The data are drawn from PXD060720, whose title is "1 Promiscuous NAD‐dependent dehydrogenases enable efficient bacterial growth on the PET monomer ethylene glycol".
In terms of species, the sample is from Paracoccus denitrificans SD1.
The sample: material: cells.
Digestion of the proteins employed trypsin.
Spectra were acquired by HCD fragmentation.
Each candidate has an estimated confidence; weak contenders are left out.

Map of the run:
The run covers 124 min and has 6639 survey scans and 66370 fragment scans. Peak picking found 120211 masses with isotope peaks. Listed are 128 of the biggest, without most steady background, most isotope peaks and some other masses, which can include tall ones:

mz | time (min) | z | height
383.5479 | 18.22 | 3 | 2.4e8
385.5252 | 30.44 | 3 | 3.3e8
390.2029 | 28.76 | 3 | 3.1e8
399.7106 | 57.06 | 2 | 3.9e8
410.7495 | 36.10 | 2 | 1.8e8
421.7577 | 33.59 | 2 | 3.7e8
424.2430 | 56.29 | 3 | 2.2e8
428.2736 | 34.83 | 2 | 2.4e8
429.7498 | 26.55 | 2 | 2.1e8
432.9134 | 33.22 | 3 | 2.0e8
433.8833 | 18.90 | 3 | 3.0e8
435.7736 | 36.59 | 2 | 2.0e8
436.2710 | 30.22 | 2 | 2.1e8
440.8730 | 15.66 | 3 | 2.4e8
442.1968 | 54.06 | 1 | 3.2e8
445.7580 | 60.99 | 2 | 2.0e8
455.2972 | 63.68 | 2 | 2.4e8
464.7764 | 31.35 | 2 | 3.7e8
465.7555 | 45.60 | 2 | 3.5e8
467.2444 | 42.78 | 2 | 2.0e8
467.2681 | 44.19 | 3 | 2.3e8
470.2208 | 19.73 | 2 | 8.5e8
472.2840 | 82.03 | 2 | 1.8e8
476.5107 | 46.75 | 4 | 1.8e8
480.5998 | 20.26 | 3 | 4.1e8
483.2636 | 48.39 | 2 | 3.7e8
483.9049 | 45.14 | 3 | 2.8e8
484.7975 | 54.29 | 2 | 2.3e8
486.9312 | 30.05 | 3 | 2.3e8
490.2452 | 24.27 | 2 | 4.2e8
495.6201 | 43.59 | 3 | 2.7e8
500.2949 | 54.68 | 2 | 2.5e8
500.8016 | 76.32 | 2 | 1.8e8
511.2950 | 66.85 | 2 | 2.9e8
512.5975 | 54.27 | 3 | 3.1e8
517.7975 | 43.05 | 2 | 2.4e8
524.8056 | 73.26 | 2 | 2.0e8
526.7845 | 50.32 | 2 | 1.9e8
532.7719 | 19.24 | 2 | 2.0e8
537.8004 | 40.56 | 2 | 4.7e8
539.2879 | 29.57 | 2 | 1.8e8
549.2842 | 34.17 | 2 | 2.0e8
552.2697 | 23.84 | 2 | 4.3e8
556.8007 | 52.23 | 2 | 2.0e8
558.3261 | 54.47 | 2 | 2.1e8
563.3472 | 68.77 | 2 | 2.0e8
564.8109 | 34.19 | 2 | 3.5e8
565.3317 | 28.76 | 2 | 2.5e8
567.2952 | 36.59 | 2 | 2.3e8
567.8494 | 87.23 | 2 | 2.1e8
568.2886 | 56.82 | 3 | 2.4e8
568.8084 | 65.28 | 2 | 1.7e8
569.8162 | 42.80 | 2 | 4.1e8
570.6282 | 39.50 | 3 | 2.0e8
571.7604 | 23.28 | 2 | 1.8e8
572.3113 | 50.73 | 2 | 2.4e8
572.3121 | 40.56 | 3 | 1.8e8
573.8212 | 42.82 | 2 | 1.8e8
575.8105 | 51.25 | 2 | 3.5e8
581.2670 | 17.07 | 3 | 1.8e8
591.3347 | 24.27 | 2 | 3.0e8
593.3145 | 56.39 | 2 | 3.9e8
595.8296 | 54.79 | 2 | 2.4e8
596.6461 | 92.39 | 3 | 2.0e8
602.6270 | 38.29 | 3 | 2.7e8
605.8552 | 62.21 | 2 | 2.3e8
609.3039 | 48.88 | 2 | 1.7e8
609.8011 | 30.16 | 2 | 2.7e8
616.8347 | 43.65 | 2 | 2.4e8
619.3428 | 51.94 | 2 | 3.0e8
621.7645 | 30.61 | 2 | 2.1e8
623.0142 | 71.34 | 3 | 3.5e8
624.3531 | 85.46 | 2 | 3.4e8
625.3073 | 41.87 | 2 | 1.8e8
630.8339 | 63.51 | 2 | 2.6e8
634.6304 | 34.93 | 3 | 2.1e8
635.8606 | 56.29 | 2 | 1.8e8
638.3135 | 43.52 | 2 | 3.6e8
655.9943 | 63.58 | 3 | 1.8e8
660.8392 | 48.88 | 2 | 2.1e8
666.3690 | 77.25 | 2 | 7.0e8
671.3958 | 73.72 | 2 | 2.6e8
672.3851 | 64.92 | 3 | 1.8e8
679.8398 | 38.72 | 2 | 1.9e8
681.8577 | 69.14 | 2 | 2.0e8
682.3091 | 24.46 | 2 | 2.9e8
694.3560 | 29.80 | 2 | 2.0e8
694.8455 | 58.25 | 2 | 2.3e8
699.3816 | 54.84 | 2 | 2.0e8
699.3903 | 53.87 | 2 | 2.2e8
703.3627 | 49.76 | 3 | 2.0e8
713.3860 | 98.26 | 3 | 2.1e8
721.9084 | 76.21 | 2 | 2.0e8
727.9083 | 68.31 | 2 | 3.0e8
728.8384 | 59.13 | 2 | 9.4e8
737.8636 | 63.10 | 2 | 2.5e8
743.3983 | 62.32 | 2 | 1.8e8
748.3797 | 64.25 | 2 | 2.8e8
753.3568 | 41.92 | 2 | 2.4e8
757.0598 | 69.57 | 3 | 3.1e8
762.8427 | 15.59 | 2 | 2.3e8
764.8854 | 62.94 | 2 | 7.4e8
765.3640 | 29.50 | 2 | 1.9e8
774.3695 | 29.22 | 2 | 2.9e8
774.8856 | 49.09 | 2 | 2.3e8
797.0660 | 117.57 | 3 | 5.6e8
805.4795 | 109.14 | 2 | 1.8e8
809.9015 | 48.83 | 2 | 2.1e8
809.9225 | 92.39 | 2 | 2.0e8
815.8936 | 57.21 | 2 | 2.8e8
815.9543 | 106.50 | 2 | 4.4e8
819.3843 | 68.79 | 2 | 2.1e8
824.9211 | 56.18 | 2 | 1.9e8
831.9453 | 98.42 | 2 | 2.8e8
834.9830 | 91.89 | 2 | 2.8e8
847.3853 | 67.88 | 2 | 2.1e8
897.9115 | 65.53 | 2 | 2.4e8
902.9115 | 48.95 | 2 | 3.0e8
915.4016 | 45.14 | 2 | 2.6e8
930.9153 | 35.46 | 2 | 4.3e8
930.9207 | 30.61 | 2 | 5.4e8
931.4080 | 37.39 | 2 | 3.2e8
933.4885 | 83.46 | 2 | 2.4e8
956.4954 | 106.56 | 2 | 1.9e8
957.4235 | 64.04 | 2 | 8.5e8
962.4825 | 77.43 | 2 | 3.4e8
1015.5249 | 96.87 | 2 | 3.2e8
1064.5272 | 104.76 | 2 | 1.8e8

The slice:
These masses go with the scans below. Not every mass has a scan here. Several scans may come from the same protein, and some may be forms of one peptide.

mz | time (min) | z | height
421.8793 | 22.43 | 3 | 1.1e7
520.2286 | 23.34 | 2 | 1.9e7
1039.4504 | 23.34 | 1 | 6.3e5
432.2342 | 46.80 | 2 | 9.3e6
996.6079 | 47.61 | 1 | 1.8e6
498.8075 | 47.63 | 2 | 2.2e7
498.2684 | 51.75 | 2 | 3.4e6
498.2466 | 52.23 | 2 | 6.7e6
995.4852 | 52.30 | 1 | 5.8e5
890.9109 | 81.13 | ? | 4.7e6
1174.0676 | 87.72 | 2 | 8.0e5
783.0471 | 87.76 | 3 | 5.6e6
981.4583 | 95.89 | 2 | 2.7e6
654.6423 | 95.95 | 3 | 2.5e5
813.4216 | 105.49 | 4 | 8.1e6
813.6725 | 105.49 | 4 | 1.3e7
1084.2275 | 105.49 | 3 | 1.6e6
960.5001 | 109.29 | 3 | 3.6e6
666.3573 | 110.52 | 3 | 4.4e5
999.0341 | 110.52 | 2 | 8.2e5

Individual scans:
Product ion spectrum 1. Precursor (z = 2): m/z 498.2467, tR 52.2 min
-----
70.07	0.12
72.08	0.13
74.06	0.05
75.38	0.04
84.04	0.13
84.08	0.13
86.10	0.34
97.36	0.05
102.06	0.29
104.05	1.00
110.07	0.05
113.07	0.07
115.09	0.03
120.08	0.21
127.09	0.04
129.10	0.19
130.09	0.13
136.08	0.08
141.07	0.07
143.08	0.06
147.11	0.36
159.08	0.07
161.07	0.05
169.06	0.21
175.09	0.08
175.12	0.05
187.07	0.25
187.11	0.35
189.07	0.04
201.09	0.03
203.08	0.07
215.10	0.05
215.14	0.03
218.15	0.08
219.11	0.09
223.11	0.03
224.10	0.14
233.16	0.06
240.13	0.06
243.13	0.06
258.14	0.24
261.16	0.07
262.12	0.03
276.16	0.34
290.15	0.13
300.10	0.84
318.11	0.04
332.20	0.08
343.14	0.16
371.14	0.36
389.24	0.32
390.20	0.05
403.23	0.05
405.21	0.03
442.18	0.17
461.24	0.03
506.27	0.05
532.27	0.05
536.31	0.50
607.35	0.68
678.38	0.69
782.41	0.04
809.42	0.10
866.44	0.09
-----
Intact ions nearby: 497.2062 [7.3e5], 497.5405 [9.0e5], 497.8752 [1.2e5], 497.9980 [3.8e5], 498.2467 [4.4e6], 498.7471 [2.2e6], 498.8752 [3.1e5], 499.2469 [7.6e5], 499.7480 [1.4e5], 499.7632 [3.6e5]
Explained peaks: 147.11 is y1 +K; 276.16 is y2 +E; 389.24 is y3 +L; 536.31 is y4 +F; 607.35 is y5 +A; 678.38 is y6 +A; 809.42 is y7 +M; 405.21 is y7++; 866.44 is y8 +G; 187.07 is b2 +EG; 318.11 is b3 +M; 129.10 is y1-H2O; 130.09 is y1-NH3; 258.14 is y2-H2O; 169.06 is b2-H2O; 300.10 is b3-H2O; 371.14 is b4-H2O; 442.18 is b5-H2O; 102.06 is a1; 159.08 is a2; 115.09 is internal AA-CO; 143.08 is internal AA; 161.07 is internal GM-CO; 175.09 is internal MA-CO; 189.07 is internal GM; 203.08 is internal MA; 215.14 is internal LE-CO; 219.11 is internal AF; 233.16 is internal FL-CO; 243.13 is internal LE; 261.16 is internal FL; 290.15 is internal AAF; 332.20 is internal AFL; 390.20 is internal FLE; 403.23 is internal AAFL; 461.24 is internal AFLE; 84.04 is imm E-H2O; 84.08 is imm K-NH3; 86.10 is imm L/I; 104.05 is imm M; 120.08 is imm F
What it could be:
1. EGMAAFLEK, probability 0.99
Source protein: enoyl-CoA hydratase (Pden_4513, A1BAN3)

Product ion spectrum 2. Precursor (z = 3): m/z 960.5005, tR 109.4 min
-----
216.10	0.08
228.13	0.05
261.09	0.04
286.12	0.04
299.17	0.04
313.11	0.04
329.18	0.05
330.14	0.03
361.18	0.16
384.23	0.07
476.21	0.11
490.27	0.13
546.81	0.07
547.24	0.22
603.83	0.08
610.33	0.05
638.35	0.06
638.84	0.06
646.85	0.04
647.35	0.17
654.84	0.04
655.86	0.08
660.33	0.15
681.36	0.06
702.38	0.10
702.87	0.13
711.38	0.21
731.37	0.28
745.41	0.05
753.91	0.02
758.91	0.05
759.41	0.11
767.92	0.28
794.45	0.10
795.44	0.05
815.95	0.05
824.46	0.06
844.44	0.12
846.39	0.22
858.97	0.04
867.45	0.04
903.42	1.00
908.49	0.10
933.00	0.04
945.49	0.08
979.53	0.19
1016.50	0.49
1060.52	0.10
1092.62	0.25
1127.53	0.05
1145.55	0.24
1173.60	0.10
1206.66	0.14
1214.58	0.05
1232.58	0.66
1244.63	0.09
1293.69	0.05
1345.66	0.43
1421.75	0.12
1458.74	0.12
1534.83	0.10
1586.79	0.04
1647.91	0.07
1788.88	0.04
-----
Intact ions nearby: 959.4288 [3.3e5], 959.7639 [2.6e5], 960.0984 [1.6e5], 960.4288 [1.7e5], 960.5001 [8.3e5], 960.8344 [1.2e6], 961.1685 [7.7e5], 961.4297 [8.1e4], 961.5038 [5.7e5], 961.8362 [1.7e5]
Explained peaks: 361.18 is y3 +ADR; 476.21 is y4 +D; 547.24 is y5 +A; 660.33 is y6 +L; 731.37 is y7 +A; 846.39 is y8 +D; 903.42 is y9 +G; 1016.50 is y10 +L; 1145.55 is y11 +E; 1232.58 is y12 +S; 1345.66 is y13 +L; 1458.74 is y14 +L; 1586.79 is y15 +Q; 228.13 is b2 +LN; 384.23 is b3 +R; 610.33 is b5 +PE; 681.36 is b6 +A; 794.45 is b7 +L; 908.49 is b8 +N; 979.53 is b9 +A; 490.27 is b9++; 1092.62 is b10 +L; 546.81 is b10++; 1206.66 is b11 +N; 603.83 is b11++; 1293.69 is b12 +S; 647.35 is b12++; 1421.75 is b13 +Q; 711.38 is b13++; 1534.83 is b14 +L; 767.92 is b14++; 1647.91 is b15 +L; 824.46 is b15++; 1127.53 is y11-H2O; 638.35 is b12-H2O++; 638.84 is b12-NH3++; 702.38 is b13-H2O++; 702.87 is b13-NH3++; 758.91 is b14-H2O++; 759.41 is b14-NH3++; 815.95 is b15-NH3++; 858.97 is b16-H2O++; 216.10 is internal SQ; 299.17 is internal ALN; 329.18 is internal SQL
What it could be:
1. LNRPEALNALNSQLLSELGDALADADR, probability 0.99
Source protein: enoyl-CoA hydratase (Pden_4513, A1BAN3)

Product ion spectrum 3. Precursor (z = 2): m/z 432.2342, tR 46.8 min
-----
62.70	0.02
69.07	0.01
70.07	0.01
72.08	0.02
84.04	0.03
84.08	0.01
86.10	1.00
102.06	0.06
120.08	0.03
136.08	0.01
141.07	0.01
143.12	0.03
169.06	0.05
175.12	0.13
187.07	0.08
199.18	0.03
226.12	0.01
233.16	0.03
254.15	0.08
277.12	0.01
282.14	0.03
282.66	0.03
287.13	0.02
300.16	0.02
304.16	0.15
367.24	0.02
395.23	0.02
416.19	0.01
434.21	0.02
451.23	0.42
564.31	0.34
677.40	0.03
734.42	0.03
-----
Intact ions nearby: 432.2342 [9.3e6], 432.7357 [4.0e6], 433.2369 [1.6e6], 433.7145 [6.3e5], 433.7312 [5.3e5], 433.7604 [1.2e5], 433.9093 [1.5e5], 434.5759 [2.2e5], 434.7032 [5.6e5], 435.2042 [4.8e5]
Explained peaks: 175.12 is y1 +R; 304.16 is y2 +E; 451.23 is y3 +F; 564.31 is y4 +L; 282.66 is y4++; 677.40 is y5 +I; 734.42 is y6 +G; 187.07 is b2 +EG; 300.16 is b3 +I; 287.13 is y2-NH3; 434.21 is y3-NH3; 169.06 is b2-H2O; 282.14 is b3-H2O; 395.23 is b4-H2O; 102.06 is a1; 277.12 is internal FE; 84.04 is imm E-H2O; 86.10 is imm L/I; 120.08 is imm F
What it could be:
1. EGILFER, probability 0.99
Source protein: enoyl-CoA hydratase (Pden_4513, A1BAN3)

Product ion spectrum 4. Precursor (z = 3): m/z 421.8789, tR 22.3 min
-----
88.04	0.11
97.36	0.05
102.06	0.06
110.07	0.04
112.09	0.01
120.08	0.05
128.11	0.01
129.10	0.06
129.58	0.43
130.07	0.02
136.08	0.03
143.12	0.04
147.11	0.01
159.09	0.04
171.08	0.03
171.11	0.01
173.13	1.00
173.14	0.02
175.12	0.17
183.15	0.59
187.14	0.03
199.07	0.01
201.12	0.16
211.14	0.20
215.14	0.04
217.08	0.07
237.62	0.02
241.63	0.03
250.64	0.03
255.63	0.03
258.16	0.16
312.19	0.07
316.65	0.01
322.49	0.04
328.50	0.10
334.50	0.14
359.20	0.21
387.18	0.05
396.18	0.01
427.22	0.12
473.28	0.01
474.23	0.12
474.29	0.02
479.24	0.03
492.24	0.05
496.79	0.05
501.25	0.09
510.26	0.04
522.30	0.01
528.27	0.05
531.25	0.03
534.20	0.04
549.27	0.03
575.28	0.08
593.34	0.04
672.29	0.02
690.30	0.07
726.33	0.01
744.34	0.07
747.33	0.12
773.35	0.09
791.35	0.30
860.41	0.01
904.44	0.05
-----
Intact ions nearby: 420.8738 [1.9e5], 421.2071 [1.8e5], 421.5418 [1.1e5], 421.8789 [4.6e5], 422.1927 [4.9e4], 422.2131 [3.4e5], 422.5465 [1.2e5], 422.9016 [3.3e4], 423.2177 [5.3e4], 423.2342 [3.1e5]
Explained peaks: -
What it could be: not identified

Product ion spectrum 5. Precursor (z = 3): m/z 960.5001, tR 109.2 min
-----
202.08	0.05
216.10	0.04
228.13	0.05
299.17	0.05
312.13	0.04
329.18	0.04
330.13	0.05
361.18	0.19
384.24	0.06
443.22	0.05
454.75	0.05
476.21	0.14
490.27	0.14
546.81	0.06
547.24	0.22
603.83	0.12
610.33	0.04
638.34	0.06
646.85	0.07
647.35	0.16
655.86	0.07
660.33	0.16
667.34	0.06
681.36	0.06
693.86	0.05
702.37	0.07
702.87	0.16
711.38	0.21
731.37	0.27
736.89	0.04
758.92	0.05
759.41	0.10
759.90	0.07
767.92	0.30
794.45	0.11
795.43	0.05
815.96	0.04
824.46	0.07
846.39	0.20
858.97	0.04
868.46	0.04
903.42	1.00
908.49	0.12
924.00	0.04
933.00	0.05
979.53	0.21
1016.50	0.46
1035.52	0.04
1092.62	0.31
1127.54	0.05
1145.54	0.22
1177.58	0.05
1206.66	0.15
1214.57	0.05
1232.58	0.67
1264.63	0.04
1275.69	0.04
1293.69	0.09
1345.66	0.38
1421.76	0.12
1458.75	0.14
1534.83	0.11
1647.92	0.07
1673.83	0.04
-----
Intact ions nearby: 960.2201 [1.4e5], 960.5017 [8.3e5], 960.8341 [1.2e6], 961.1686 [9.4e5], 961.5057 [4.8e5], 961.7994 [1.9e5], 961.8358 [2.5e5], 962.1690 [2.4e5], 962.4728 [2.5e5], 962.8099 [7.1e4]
The same precursor as scan 2 and at about the same time. Shared peaks include that scan's y7, y8, y9, y10, y11, y12, y13 and y14.
Explained peaks: 361.18 is y3 +ADR; 476.21 is y4 +D; 547.24 is y5 +A; 660.33 is y6 +L; 731.37 is y7 +A; 846.39 is y8 +D; 903.42 is y9 +G; 1016.50 is y10 +L; 1145.54 is y11 +E; 1232.58 is y12 +S; 1345.66 is y13 +L; 1458.75 is y14 +L; 1673.83 is y16 +SQ; 228.13 is b2 +LN; 384.24 is b3 +R; 610.33 is b5 +PE; 681.36 is b6 +A; 794.45 is b7 +L; 908.49 is b8 +N; 454.75 is b8++; 979.53 is b9 +A; 490.27 is b9++; 1092.62 is b10 +L; 546.81 is b10++; 1206.66 is b11 +N; 603.83 is b11++; 1293.69 is b12 +S; 647.35 is b12++; 1421.76 is b13 +Q; 711.38 is b13++; 1534.83 is b14 +L; 767.92 is b14++; 1647.92 is b15 +L; 824.46 is b15++; 1127.54 is y11-H2O; 1214.57 is y12-H2O; 1275.69 is b12-H2O; 638.34 is b12-H2O++; 702.37 is b13-H2O++; 702.87 is b13-NH3++; 758.92 is b14-H2O++; 759.41 is b14-NH3++; 815.96 is b15-NH3++; 858.97 is b16-H2O++; 202.08 is internal NS; 216.10 is internal SQ; 299.17 is internal ALN; 329.18 is internal SQL; 443.22 is internal LNSQ
What it could be:
1. LNRPEALNALNSQLLSELGDALADADR, probability 0.99
Source protein: enoyl-CoA hydratase (Pden_4513, A1BAN3)

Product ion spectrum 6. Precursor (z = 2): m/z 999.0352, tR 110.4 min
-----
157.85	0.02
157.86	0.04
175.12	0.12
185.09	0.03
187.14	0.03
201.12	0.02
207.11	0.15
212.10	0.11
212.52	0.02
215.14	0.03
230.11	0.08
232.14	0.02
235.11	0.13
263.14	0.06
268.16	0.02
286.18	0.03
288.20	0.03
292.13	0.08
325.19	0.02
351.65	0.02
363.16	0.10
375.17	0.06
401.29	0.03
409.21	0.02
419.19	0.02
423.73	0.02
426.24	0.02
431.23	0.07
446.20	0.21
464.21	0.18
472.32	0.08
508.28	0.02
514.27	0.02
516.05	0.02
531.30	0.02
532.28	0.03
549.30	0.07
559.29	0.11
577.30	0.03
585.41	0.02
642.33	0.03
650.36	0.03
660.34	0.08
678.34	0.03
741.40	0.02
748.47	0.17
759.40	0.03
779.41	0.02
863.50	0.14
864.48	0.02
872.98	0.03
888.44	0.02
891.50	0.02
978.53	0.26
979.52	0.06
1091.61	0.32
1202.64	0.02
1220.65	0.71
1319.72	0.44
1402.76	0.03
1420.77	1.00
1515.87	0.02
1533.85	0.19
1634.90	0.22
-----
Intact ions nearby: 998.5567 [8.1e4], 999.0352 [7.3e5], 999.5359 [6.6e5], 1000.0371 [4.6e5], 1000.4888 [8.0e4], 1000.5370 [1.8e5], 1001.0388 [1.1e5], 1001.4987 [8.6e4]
Explained peaks: 175.12 is y1 +R; 288.20 is y2 +I; 401.29 is y3 +L; 472.32 is y4 +A; 585.41 is y5 +I; 748.47 is y6 +Y; 863.50 is y7 +D; 978.53 is y8 +D; 1091.61 is y9 +I; 1220.65 is y10 +E; 1319.72 is y11 +V; 1420.77 is y12 +T; 1533.85 is y13 +L; 1634.90 is y14 +T; 235.11 is b2 +AY; 363.16 is b3 +Q; 464.21 is b4 +T; 577.30 is b5 +L; 678.34 is b6 +T; 1202.64 is y10-H2O; 1402.76 is y12-H2O; 872.98 is y15-H2O++; 446.20 is b4-H2O; 559.29 is b5-H2O; 660.34 is b6-H2O; 759.40 is b7-H2O; 888.44 is b8-H2O; 207.11 is a2; 549.30 is a5; 187.14 is internal TL-CO; 201.12 is internal TV; 212.10 is internal QT-H2O; 215.14 is internal TL; 230.11 is internal QT; 292.13 is internal YQ
What it could be:
1. AYQTLTVEIDDYIALIR, probability 0.99
Source protein: enoyl-CoA hydratase (Pden_4513, A1BAN3)

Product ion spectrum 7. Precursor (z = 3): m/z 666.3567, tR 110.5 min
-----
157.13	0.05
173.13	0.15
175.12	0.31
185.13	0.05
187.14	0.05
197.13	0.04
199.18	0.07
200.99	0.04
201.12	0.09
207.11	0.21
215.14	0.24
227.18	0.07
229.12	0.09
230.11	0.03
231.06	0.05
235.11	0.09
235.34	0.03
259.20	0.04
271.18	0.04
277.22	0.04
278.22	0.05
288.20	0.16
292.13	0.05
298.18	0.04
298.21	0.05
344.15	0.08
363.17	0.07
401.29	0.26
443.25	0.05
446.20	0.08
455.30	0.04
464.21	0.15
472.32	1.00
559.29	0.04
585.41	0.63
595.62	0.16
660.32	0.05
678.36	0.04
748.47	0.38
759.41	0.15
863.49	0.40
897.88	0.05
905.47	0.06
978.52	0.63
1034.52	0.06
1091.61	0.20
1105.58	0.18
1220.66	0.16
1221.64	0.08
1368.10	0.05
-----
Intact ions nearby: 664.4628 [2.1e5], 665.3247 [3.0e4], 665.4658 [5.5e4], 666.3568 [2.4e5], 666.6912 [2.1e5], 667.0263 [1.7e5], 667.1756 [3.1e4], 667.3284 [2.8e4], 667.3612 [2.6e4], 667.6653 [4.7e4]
The same neutral mass as scan 6, in a different charge state and at about the same time. Recurring here: scan 6's y3, y4, y5, y6, y7, y8, y9 and y10.
Explained peaks: 175.12 is y1 +R; 288.20 is y2 +I; 401.29 is y3 +L; 472.32 is y4 +A; 585.41 is y5 +I; 748.47 is y6 +Y; 863.49 is y7 +D; 978.52 is y8 +D; 1091.61 is y9 +I; 1220.66 is y10 +E; 235.11 is b2 +AY; 363.17 is b3 +Q; 464.21 is b4 +T; 271.18 is y2-NH3; 455.30 is y4-NH3; 446.20 is b4-H2O; 559.29 is b5-H2O; 759.41 is b7-H2O; 207.11 is a2; 157.13 is internal IA-CO; 173.13 is internal TV-CO; 185.13 is internal IA; 187.14 is internal TL-CO; 197.13 is internal TL-H2O; 199.18 is internal LI-CO; 201.12 is internal TV; 215.14 is internal TL; 227.18 is internal LI; 229.12 is internal VE; 230.11 is internal QT; 231.06 is internal DD; 292.13 is internal YQ; 298.21 is internal IAL; 344.15 is internal IDD; 443.25 is internal LTVE
What it could be:
1. AYQTLTVEIDDYIALIR, probability 0.99
Source protein: enoyl-CoA hydratase (Pden_4513, A1BAN3)

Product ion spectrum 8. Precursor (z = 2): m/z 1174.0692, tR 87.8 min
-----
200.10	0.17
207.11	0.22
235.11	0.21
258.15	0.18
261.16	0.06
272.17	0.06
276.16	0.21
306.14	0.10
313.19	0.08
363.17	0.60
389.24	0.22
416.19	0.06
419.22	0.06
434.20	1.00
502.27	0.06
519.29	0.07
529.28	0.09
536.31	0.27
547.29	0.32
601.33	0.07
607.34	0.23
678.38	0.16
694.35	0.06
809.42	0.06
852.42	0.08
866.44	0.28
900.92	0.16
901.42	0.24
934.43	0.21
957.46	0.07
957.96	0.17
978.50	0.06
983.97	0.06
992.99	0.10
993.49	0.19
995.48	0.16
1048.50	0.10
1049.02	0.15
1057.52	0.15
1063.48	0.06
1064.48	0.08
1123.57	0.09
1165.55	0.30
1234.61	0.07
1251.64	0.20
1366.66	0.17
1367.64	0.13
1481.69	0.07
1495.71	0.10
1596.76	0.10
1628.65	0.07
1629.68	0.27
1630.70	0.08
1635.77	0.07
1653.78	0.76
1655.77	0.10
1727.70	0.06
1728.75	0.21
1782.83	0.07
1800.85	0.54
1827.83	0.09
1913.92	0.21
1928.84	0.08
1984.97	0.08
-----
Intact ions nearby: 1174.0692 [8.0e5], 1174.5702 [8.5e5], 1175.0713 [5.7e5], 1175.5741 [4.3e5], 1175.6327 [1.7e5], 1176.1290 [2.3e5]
Relative to scan 1, the neutral mass is about 1351.64 Da heavier. Recurring here: scan 1's y2, y3, y4, y5, y6, y7 and y8.
Explained peaks: 276.16 is y2 +EK; 389.24 is y3 +L; 536.31 is y4 +F; 607.34 is y5 +A; 678.38 is y6 +A; 809.42 is y7 +M; 866.44 is y8 +G; 995.48 is y9 +E; 1123.57 is y10 +K; 1251.64 is y11 +Q; 1366.66 is y12 +D; 1495.71 is y13 +E; 1596.76 is y14 +T; 1653.78 is y15 +G; 1800.85 is y16 +F; 900.92 is y16++; 1913.92 is y17 +L; 957.46 is y17++; 1984.97 is y18 +A; 992.99 is y18++; 235.11 is b2 +SF; 363.17 is b3 +Q; 434.20 is b4 +A; 547.29 is b5 +L; 694.35 is b6 +F; 852.42 is b8 +GT; 1481.69 is b13; 258.15 is y2-H2O; 1234.61 is y11-NH3; 1635.77 is y15-H2O; 1782.83 is y16-H2O; 983.97 is y18-H2O++; 1048.50 is y19-NH3++; 416.19 is b4-H2O; 529.28 is b5-H2O; 207.11 is a2; 519.29 is a5; 1165.55 is precursor-NH3++; 200.10 is internal QA; 261.16 is internal LF; 306.14 is internal FGT; 313.19 is internal QAL; 901.42 is y16++ M+1; 993.49 is y18++ M+1
What it could be:
1. SFQALFGTEDQKEGMAAFLEK, probability 0.99
Source protein: enoyl-CoA hydratase (Pden_4513, A1BAN3)

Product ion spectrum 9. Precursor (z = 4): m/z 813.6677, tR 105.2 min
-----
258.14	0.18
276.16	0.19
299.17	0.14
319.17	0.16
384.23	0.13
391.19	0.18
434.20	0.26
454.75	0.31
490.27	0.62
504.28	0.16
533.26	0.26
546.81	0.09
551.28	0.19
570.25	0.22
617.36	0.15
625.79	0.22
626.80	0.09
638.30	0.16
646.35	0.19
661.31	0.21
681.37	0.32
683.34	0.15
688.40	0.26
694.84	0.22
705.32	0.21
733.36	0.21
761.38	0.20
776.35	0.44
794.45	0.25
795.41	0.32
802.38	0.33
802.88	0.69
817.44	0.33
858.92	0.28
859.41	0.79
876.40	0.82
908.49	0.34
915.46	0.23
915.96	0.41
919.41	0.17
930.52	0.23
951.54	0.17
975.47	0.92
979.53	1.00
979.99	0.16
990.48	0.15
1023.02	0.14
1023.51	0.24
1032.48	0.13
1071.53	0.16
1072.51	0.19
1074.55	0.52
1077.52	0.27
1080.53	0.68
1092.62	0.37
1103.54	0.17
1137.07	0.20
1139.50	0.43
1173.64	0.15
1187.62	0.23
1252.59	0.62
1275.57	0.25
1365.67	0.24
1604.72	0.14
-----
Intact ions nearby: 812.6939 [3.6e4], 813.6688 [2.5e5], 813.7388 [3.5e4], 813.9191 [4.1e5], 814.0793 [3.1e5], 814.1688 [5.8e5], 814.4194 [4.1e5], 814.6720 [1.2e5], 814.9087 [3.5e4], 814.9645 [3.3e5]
Relative to scan 2, the neutral mass is about 372.16 Da heavier. Shared peaks include scan 2's b3, b6, b7, b8, b9, b9++, b10 and b10++. Moved by the same mass: scan 2's y3 to 733.36 (y6 here), y5 to 919.41 (y8 here), y6 to 1032.48 (y9 here), y7 to 1103.54 (y10 here), y9 to 1275.57 (y12 here).
Explained peaks: 276.16 is y2 +EK; 733.36 is y6; 919.41 is y8 +AD; 1032.48 is y9 +L; 1103.54 is y10 +A; 1275.57 is y12 +GD; 638.30 is y12++; 694.84 is y13++ +L; 1604.72 is y15 +SE; 802.88 is y15++; 859.41 is y16++ +L; 915.96 is y17++ +L; 979.99 is y18++ +Q; 1023.51 is y19++ +S; 1080.53 is y20++ +N; 1137.07 is y21++ +L; 384.23 is b3 +LNR; 681.37 is b6 +PEA; 794.45 is b7 +L; 908.49 is b8 +N; 454.75 is b8++; 979.53 is b9 +A; 490.27 is b9++; 1092.62 is b10 +L; 546.81 is b10++; 258.14 is y2-H2O; 1071.53 is y20-H2O++; 951.54 is a9; 299.17 is internal ALN
What it could be:
1. LNRPEALNALNSQLLSELGDALADADRN[+0.9840]EK, probability 0.98
Source protein: enoyl-CoA hydratase (Pden_4513, A1BAN3)

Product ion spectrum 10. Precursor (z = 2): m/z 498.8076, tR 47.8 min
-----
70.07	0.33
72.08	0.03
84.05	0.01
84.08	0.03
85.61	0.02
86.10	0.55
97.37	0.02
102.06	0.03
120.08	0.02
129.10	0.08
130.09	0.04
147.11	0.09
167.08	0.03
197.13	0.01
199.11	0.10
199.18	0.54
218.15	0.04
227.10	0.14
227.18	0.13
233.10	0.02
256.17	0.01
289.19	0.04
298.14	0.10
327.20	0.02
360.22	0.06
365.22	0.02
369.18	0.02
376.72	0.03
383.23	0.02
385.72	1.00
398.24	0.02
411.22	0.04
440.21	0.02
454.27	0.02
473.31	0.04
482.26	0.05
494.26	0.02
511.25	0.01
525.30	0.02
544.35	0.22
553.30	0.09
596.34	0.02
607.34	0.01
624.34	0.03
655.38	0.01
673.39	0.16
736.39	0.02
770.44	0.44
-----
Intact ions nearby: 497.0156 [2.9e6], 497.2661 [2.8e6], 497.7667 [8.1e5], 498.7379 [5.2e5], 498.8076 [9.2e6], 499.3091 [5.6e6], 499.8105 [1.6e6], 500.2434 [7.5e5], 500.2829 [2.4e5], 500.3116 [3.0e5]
Explained peaks: 147.11 is y1 +K; 218.15 is y2 +A; 289.19 is y3 +A; 360.22 is y4 +A; 473.31 is y5 +L; 544.35 is y6 +A; 673.39 is y7 +E; 770.44 is y8 +P; 385.72 is y8++; 227.18 is b2 +LI; 129.10 is y1-H2O; 130.09 is y1-NH3; 655.38 is y7-H2O; 376.72 is y8-H2O++; 199.18 is a2; 199.11 is internal PE-CO; 227.10 is internal PE; 256.17 is internal ALA; 298.14 is internal PEA; 327.20 is internal ALAA; 411.22 is internal IPEA; 482.26 is internal PEALA; 553.30 is internal PEALAA; 70.07 is imm P; 84.05 is imm E-H2O; 84.08 is imm K-NH3; 86.10 is imm L/I; 102.06 is imm E
What it could be:
1. LIPEALAAAK, probability 0.99
Source protein: enoyl-CoA hydratase (Pden_4513, A1BAN3)

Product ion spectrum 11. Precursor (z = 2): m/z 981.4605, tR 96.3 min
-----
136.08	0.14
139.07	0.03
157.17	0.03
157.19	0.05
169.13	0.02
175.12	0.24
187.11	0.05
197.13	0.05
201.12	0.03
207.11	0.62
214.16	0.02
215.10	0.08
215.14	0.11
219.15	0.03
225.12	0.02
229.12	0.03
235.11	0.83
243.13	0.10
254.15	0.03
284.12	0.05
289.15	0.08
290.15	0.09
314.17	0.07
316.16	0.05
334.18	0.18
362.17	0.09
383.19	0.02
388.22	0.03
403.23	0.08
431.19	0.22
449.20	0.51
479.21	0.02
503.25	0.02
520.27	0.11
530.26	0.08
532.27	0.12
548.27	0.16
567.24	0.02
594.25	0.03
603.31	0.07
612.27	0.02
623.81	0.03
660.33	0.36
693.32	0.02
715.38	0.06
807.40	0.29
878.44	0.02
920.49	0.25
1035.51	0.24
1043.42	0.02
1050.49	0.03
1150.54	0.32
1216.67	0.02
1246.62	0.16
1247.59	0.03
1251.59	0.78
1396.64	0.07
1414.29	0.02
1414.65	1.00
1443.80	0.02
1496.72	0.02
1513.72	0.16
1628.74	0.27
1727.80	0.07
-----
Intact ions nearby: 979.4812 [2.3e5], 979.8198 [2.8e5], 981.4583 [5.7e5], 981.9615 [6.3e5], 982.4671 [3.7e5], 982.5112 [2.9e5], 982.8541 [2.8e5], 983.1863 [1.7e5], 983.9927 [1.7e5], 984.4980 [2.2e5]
Explained peaks: 175.12 is y1 +R; 290.15 is y2 +D; 403.23 is y3 +I; 532.27 is y4 +E; 603.31 is y5 +A; 660.33 is y6 +G; 807.40 is y7 +F; 920.49 is y8 +L; 1035.51 is y9 +D; 1150.54 is y10 +D; 1251.59 is y11 +T; 1414.65 is y12 +Y; 1513.72 is y13 +V; 1628.74 is y14 +D; 1727.80 is y15 +V; 235.11 is b2 +SF; 334.18 is b3 +V; 449.20 is b4 +D; 548.27 is b5 +V; 1396.64 is y12-H2O; 316.16 is b3-H2O; 431.19 is b4-H2O; 530.26 is b5-H2O; 693.32 is b6-H2O; 207.11 is a2; 520.27 is a5; 187.11 is internal VD-CO; 201.12 is internal DL-CO; 215.10 is internal VD; 215.14 is internal EI-CO; 225.12 is internal EI-H2O; 229.12 is internal DL; 243.13 is internal EI; 314.17 is internal VDV; 362.17 is internal FVD; 479.21 is internal DVYT; 136.08 is imm Y
What it could be:
1. SFVDVYTDDLFGAEIDR, probability 0.99
Source protein: enoyl-CoA hydratase (Pden_4513, A1BAN3)
Further peaks fit a co-eluting peptide: GLGGLHLLVNNAGIGGPSAPVGDYPLDGWK (3+, m/z 982.18): 715.38 is y6; 878.44 is y7; 1050.49 is y9; 1246.62 is y11; 1443.80 is b16

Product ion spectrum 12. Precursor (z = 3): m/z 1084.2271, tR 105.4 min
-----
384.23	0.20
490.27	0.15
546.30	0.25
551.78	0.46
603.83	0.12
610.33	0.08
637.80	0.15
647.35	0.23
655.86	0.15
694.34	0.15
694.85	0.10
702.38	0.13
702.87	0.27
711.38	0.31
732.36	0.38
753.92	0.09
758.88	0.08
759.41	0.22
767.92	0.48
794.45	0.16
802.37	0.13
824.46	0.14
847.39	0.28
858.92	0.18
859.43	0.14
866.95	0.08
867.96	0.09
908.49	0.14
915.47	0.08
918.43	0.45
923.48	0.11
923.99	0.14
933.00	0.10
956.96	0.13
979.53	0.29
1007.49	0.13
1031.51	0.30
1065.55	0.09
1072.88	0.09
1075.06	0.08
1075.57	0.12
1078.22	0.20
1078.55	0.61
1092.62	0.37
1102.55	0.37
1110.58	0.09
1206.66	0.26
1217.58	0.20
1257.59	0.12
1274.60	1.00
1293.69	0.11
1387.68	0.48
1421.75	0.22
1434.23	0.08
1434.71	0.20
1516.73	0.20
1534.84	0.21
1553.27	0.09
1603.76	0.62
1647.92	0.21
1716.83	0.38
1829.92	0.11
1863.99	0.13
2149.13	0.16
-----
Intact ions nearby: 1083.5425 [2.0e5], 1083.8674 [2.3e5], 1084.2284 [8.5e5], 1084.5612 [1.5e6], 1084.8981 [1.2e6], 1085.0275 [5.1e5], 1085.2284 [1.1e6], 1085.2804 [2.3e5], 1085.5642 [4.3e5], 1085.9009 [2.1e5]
Against scan 9, this peptide measures about 0.98 Da lighter. Shared peaks include that scan's b3, b7, b8, b9, b9++ and b10. Moved by the same mass: scan 9's y6 to 732.36, y8 to 918.43, y9 to 1031.51, y10 to 1102.55, y12 to 1274.60.
Explained peaks: 546.30 is y4; 732.36 is y6 +AD; 847.39 is y7 +D; 918.43 is y8 +A; 1031.51 is y9 +L; 1102.55 is y10 +A; 551.78 is y10++; 1217.58 is y11 +D; 1274.60 is y12 +G; 637.80 is y12++; 1387.68 is y13 +L; 694.34 is y13++; 1516.73 is y14 +E; 1603.76 is y15 +S; 802.37 is y15++; 1716.83 is y16 +L; 858.92 is y16++; 1829.92 is y17 +L; 915.47 is y17++; 1434.23 is y27++; 384.23 is b3 +LNR; 610.33 is b5 +PE; 794.45 is b7 +AL; 908.49 is b8 +N; 979.53 is b9 +A; 490.27 is b9++; 1092.62 is b10 +L; 1206.66 is b11 +N; 603.83 is b11++; 1293.69 is b12 +S; 647.35 is b12++; 1421.75 is b13 +Q; 711.38 is b13++; 1534.84 is b14 +L; 767.92 is b14++; 1647.92 is b15 +L; 824.46 is b15++; 1863.99 is b17 +SE; 2149.13 is b20 +LGD; 1075.06 is b20++; 1110.58 is b21++ +A; 1075.57 is b10-NH3; 702.38 is b13-H2O++; 702.87 is b13-NH3++; 759.41 is b14-NH3++; 923.48 is b17-H2O++; 923.99 is b17-NH3++; 1078.22 is precursor-H2O+++; 1078.55 is precursor-NH3+++
What it could be:
1. LNRPEALNALNSQLLSELGDALADADRNEK, probability 0.99
Source protein: enoyl-CoA hydratase (Pden_4513, A1BAN3)

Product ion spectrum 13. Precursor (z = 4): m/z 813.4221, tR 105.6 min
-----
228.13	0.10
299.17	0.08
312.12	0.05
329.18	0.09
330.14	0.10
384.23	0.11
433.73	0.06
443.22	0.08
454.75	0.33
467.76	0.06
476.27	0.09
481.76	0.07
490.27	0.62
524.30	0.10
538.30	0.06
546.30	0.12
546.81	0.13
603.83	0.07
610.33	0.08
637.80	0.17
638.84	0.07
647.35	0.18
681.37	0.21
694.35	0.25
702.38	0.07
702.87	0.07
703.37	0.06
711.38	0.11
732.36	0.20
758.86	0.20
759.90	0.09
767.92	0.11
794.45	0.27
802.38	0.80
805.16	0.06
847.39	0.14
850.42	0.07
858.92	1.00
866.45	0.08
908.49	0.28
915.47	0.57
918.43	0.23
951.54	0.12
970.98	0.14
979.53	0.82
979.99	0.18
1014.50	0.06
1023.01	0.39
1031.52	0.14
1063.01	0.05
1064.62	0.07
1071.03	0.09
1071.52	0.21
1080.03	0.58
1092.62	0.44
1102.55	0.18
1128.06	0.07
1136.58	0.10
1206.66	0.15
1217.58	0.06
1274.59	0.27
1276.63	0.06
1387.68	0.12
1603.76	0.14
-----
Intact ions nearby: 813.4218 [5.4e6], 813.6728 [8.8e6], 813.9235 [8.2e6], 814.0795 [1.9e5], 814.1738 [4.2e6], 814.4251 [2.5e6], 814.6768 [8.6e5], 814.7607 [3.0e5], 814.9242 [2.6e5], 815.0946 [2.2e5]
The same neutral mass as scan 12, in a different charge state and at about the same time. Shared peaks include scan 12's y12, y12++, y13, y13++, y15, y15++, y16++ and y17++.
Explained peaks: 546.30 is y4; 732.36 is y6 +AD; 847.39 is y7 +D; 918.43 is y8 +A; 1031.52 is y9 +L; 1102.55 is y10 +A; 1217.58 is y11 +D; 1274.59 is y12 +G; 637.80 is y12++; 1387.68 is y13 +L; 694.35 is y13++; 758.86 is y14++ +E; 1603.76 is y15 +S; 802.38 is y15++; 858.92 is y16++ +L; 915.47 is y17++ +L; 1023.01 is y19++ +SQ; 1080.03 is y20++ +N; 1136.58 is y21++ +L; 228.13 is b2 +LN; 384.23 is b3 +R; 610.33 is b5 +PE; 681.37 is b6 +A; 794.45 is b7 +L; 908.49 is b8 +N; 454.75 is b8++; 979.53 is b9 +A; 490.27 is b9++; 1092.62 is b10 +L; 546.81 is b10++; 1206.66 is b11 +N; 603.83 is b11++; 647.35 is b12++ +S; 711.38 is b13++ +Q; 767.92 is b14++ +L; 850.42 is y16-NH3++; 970.98 is y18-NH3++; 1071.03 is y20-H2O++; 1071.52 is y20-NH3++; 1128.06 is y21-NH3++; 481.76 is b9-NH3++; 538.30 is b10-NH3++; 638.84 is b12-NH3++; 702.38 is b13-H2O++; 951.54 is a9; 1064.62 is a10; 299.17 is internal ALN; 329.18 is internal SQL; 443.22 is internal LNSQ; 702.87 is b13-H2O++ M+1
What it could be:
1. LNRPEALNALNSQLLSELGDALADADRNEK, probability 0.99
Source protein: enoyl-CoA hydratase (Pden_4513, A1BAN3)

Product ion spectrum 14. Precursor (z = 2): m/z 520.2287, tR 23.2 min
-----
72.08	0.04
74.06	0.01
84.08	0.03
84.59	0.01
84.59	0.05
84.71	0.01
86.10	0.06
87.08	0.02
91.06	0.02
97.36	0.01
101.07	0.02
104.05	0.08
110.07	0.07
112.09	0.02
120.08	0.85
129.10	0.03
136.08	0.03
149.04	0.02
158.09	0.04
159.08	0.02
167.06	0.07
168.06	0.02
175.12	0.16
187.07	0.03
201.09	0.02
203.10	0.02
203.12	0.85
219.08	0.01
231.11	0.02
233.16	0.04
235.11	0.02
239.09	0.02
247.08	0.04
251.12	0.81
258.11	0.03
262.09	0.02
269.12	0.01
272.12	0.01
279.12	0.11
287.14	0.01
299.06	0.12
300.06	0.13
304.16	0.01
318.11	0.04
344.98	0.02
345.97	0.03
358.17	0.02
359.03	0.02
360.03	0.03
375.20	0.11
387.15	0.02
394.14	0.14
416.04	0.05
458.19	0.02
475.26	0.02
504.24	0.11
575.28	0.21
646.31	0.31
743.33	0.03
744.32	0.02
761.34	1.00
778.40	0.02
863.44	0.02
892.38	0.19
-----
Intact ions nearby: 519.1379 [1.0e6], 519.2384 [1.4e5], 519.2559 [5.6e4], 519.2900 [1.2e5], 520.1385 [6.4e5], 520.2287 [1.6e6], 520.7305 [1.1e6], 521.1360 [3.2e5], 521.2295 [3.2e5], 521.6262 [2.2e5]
Explained peaks: 175.12 is y1 +R; 304.16 is y2 +E; 375.20 is y3 +A; 504.24 is y4 +E; 575.28 is y5 +A; 646.31 is y6 +A; 761.34 is y7 +D; 892.38 is y8 +M; 279.12 is b2 +FM; 394.14 is b3 +D; 158.09 is y1-NH3; 287.14 is y2-NH3; 358.17 is y3-NH3; 743.33 is y7-H2O; 744.32 is y7-NH3; 251.12 is a2; 159.08 is internal DA-CO; 187.07 is internal DA; 201.09 is internal AE; 219.08 is internal MD-CO; 247.08 is internal MD; 258.11 is internal DAA; 272.12 is internal AAE; 318.11 is internal MDA; 387.15 is internal DAAE; 104.05 is imm M; 112.09 is imm R-NH3; 120.08 is imm F
What it could be:
1. FMDAAEAER, probability 0.99
Source protein: enoyl-CoA hydratase (Pden_4513, A1BAN3)

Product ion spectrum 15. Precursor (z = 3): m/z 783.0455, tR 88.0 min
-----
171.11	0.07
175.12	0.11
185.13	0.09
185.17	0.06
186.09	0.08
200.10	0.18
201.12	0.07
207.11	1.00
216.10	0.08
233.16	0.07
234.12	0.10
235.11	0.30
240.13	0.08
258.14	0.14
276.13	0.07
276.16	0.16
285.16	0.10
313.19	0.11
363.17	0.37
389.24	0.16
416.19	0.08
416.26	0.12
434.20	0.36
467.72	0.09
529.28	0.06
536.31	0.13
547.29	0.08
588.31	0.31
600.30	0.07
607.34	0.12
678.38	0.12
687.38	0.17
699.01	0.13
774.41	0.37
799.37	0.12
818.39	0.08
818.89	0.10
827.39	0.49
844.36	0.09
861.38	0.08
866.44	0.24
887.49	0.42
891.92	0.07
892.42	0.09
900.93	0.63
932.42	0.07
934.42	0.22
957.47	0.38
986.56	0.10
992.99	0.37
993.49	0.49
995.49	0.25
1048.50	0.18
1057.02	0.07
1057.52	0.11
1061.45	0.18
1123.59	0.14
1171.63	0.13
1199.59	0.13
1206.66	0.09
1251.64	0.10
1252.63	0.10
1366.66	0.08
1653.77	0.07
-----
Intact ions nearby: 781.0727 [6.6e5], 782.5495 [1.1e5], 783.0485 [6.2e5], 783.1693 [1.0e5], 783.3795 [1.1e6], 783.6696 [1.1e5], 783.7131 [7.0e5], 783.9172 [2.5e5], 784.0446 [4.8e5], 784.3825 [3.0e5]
The same neutral mass as scan 8, at another charge and at about the same time. Shared peaks include scan 8's y9, y10, y11, y12, y15, y16++, y17++ and y18++.
Explained peaks: 276.16 is y2 +EK; 389.24 is y3 +L; 536.31 is y4 +F; 607.34 is y5 +A; 678.38 is y6 +A; 866.44 is y8 +GM; 995.49 is y9 +E; 1123.59 is y10 +K; 1251.64 is y11 +Q; 1366.66 is y12 +D; 1653.77 is y15 +GTE; 827.39 is y15++; 900.93 is y16++ +F; 957.47 is y17++ +L; 992.99 is y18++ +A; 1057.02 is y19++ +Q; 235.11 is b2 +SF; 363.17 is b3 +Q; 434.20 is b4 +A; 547.29 is b5 +L; 258.14 is y2-H2O; 818.39 is y15-H2O++; 891.92 is y16-H2O++; 1048.50 is y19-NH3++; 416.19 is b4-H2O; 529.28 is b5-H2O; 207.11 is a2; 185.13 is internal AL; 200.10 is internal QA; 276.13 is internal FQ; 313.19 is internal QAL; 818.89 is y15-H2O++ M+1; 892.42 is y16-H2O++ M+1; 993.49 is y18++ M+1; 1057.52 is y19++ M+1
What it could be:
1. SFQALFGTEDQKEGMAAFLEK, probability 0.99
Source protein: enoyl-CoA hydratase (Pden_4513, A1BAN3)

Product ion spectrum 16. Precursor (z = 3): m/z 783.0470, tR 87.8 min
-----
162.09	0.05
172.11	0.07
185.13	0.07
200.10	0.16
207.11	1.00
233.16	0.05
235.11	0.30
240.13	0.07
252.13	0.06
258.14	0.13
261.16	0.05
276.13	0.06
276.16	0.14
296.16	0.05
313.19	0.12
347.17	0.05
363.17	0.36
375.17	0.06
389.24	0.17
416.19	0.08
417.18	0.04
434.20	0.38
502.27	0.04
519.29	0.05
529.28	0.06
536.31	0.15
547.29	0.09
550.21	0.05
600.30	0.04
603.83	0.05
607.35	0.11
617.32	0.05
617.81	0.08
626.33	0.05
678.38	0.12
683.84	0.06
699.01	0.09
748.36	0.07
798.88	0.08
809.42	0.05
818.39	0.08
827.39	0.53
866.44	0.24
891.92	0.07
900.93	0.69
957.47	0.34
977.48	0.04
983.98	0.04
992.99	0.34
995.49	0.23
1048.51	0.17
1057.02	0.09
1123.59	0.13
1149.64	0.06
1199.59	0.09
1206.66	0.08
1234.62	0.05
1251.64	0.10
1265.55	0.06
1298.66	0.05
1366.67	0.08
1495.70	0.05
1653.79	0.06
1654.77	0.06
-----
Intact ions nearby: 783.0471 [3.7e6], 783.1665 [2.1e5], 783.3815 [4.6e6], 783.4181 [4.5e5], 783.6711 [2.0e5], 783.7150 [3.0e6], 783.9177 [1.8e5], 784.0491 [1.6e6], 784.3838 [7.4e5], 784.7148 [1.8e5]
Same precursor as scan 15 and at about the same time. Shared peaks include scan 15's y11, y12, y15, y15++, y16++, y17++, y18++ and y19++.
Explained peaks: 276.16 is y2 +EK; 389.24 is y3 +L; 536.31 is y4 +F; 607.35 is y5 +A; 678.38 is y6 +A; 809.42 is y7 +M; 866.44 is y8 +G; 995.49 is y9 +E; 1123.59 is y10 +K; 1251.64 is y11 +Q; 626.33 is y11++; 1366.67 is y12 +D; 683.84 is y12++; 1495.70 is y13 +E; 748.36 is y13++; 798.88 is y14++ +T; 1653.79 is y15 +G; 827.39 is y15++; 900.93 is y16++ +F; 957.47 is y17++ +L; 992.99 is y18++ +A; 1057.02 is y19++ +Q; 235.11 is b2 +SF; 363.17 is b3 +Q; 434.20 is b4 +A; 547.29 is b5 +L; 258.14 is y2-H2O; 977.48 is y9-H2O; 1234.62 is y11-NH3; 617.32 is y11-H2O++; 617.81 is y11-NH3++; 818.39 is y15-H2O++; 891.92 is y16-H2O++; 983.98 is y18-H2O++; 1048.51 is y19-NH3++; 416.19 is b4-H2O; 417.18 is b4-NH3; 529.28 is b5-H2O; 207.11 is a2; 519.29 is a5; 172.11 is internal QA-CO; 185.13 is internal AL; 200.10 is internal QA; 233.16 is internal LF-CO; 261.16 is internal LF; 276.13 is internal FQ; 313.19 is internal QAL; 347.17 is internal FQA
What it could be:
1. SFQALFGTEDQKEGMAAFLEK, probability 0.99
Source protein: enoyl-CoA hydratase (Pden_4513, A1BAN3)

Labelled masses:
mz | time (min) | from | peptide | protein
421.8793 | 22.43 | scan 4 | unknown | -
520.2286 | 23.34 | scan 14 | FMDAAEAER | enoyl-CoA hydratase (A1BAN3)
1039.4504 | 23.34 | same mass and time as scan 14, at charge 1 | FMDAAEAER | enoyl-CoA hydratase (A1BAN3)
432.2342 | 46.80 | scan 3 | EGILFER | enoyl-CoA hydratase (A1BAN3)
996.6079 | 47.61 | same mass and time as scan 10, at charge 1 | LIPEALAAAK | enoyl-CoA hydratase (A1BAN3)
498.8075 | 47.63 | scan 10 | LIPEALAAAK | enoyl-CoA hydratase (A1BAN3)
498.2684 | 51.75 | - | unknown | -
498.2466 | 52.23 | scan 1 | EGMAAFLEK | enoyl-CoA hydratase (A1BAN3)
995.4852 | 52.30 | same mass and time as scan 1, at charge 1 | EGMAAFLEK | enoyl-CoA hydratase (A1BAN3)
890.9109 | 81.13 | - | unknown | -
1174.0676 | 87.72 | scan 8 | SFQALFGTEDQKEGMAAFLEK | enoyl-CoA hydratase (A1BAN3)
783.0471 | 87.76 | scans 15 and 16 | SFQALFGTEDQKEGMAAFLEK | enoyl-CoA hydratase (A1BAN3)
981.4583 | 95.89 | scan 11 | SFVDVYTDDLFGAEIDR | enoyl-CoA hydratase (A1BAN3)
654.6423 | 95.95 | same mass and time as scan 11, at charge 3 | SFVDVYTDDLFGAEIDR | enoyl-CoA hydratase (A1BAN3)
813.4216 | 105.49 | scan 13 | LNRPEALNALNSQLLSELGDALADADRNEK | enoyl-CoA hydratase (A1BAN3)
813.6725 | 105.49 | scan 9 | LNRPEALNALNSQLLSELGDALADADRN[+0.9840]EK | enoyl-CoA hydratase (A1BAN3)
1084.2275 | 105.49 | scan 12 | LNRPEALNALNSQLLSELGDALADADRNEK | enoyl-CoA hydratase (A1BAN3)
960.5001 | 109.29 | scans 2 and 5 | LNRPEALNALNSQLLSELGDALADADR | enoyl-CoA hydratase (A1BAN3)
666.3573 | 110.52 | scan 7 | AYQTLTVEIDDYIALIR | enoyl-CoA hydratase (A1BAN3)
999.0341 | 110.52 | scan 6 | AYQTLTVEIDDYIALIR | enoyl-CoA hydratase (A1BAN3)

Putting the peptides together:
- Scans 1, 2, 3, 5, 6, 7, 8, 9, 10, 11, 12, 13, 14, 15 and 16: 9 peptides of enoyl-CoA hydratase (Pden_4513, A1BAN3). These scans cover residues 2-48, 74-90, 165-173, 186-195, 222-228 and 230-250 of its 258 residues.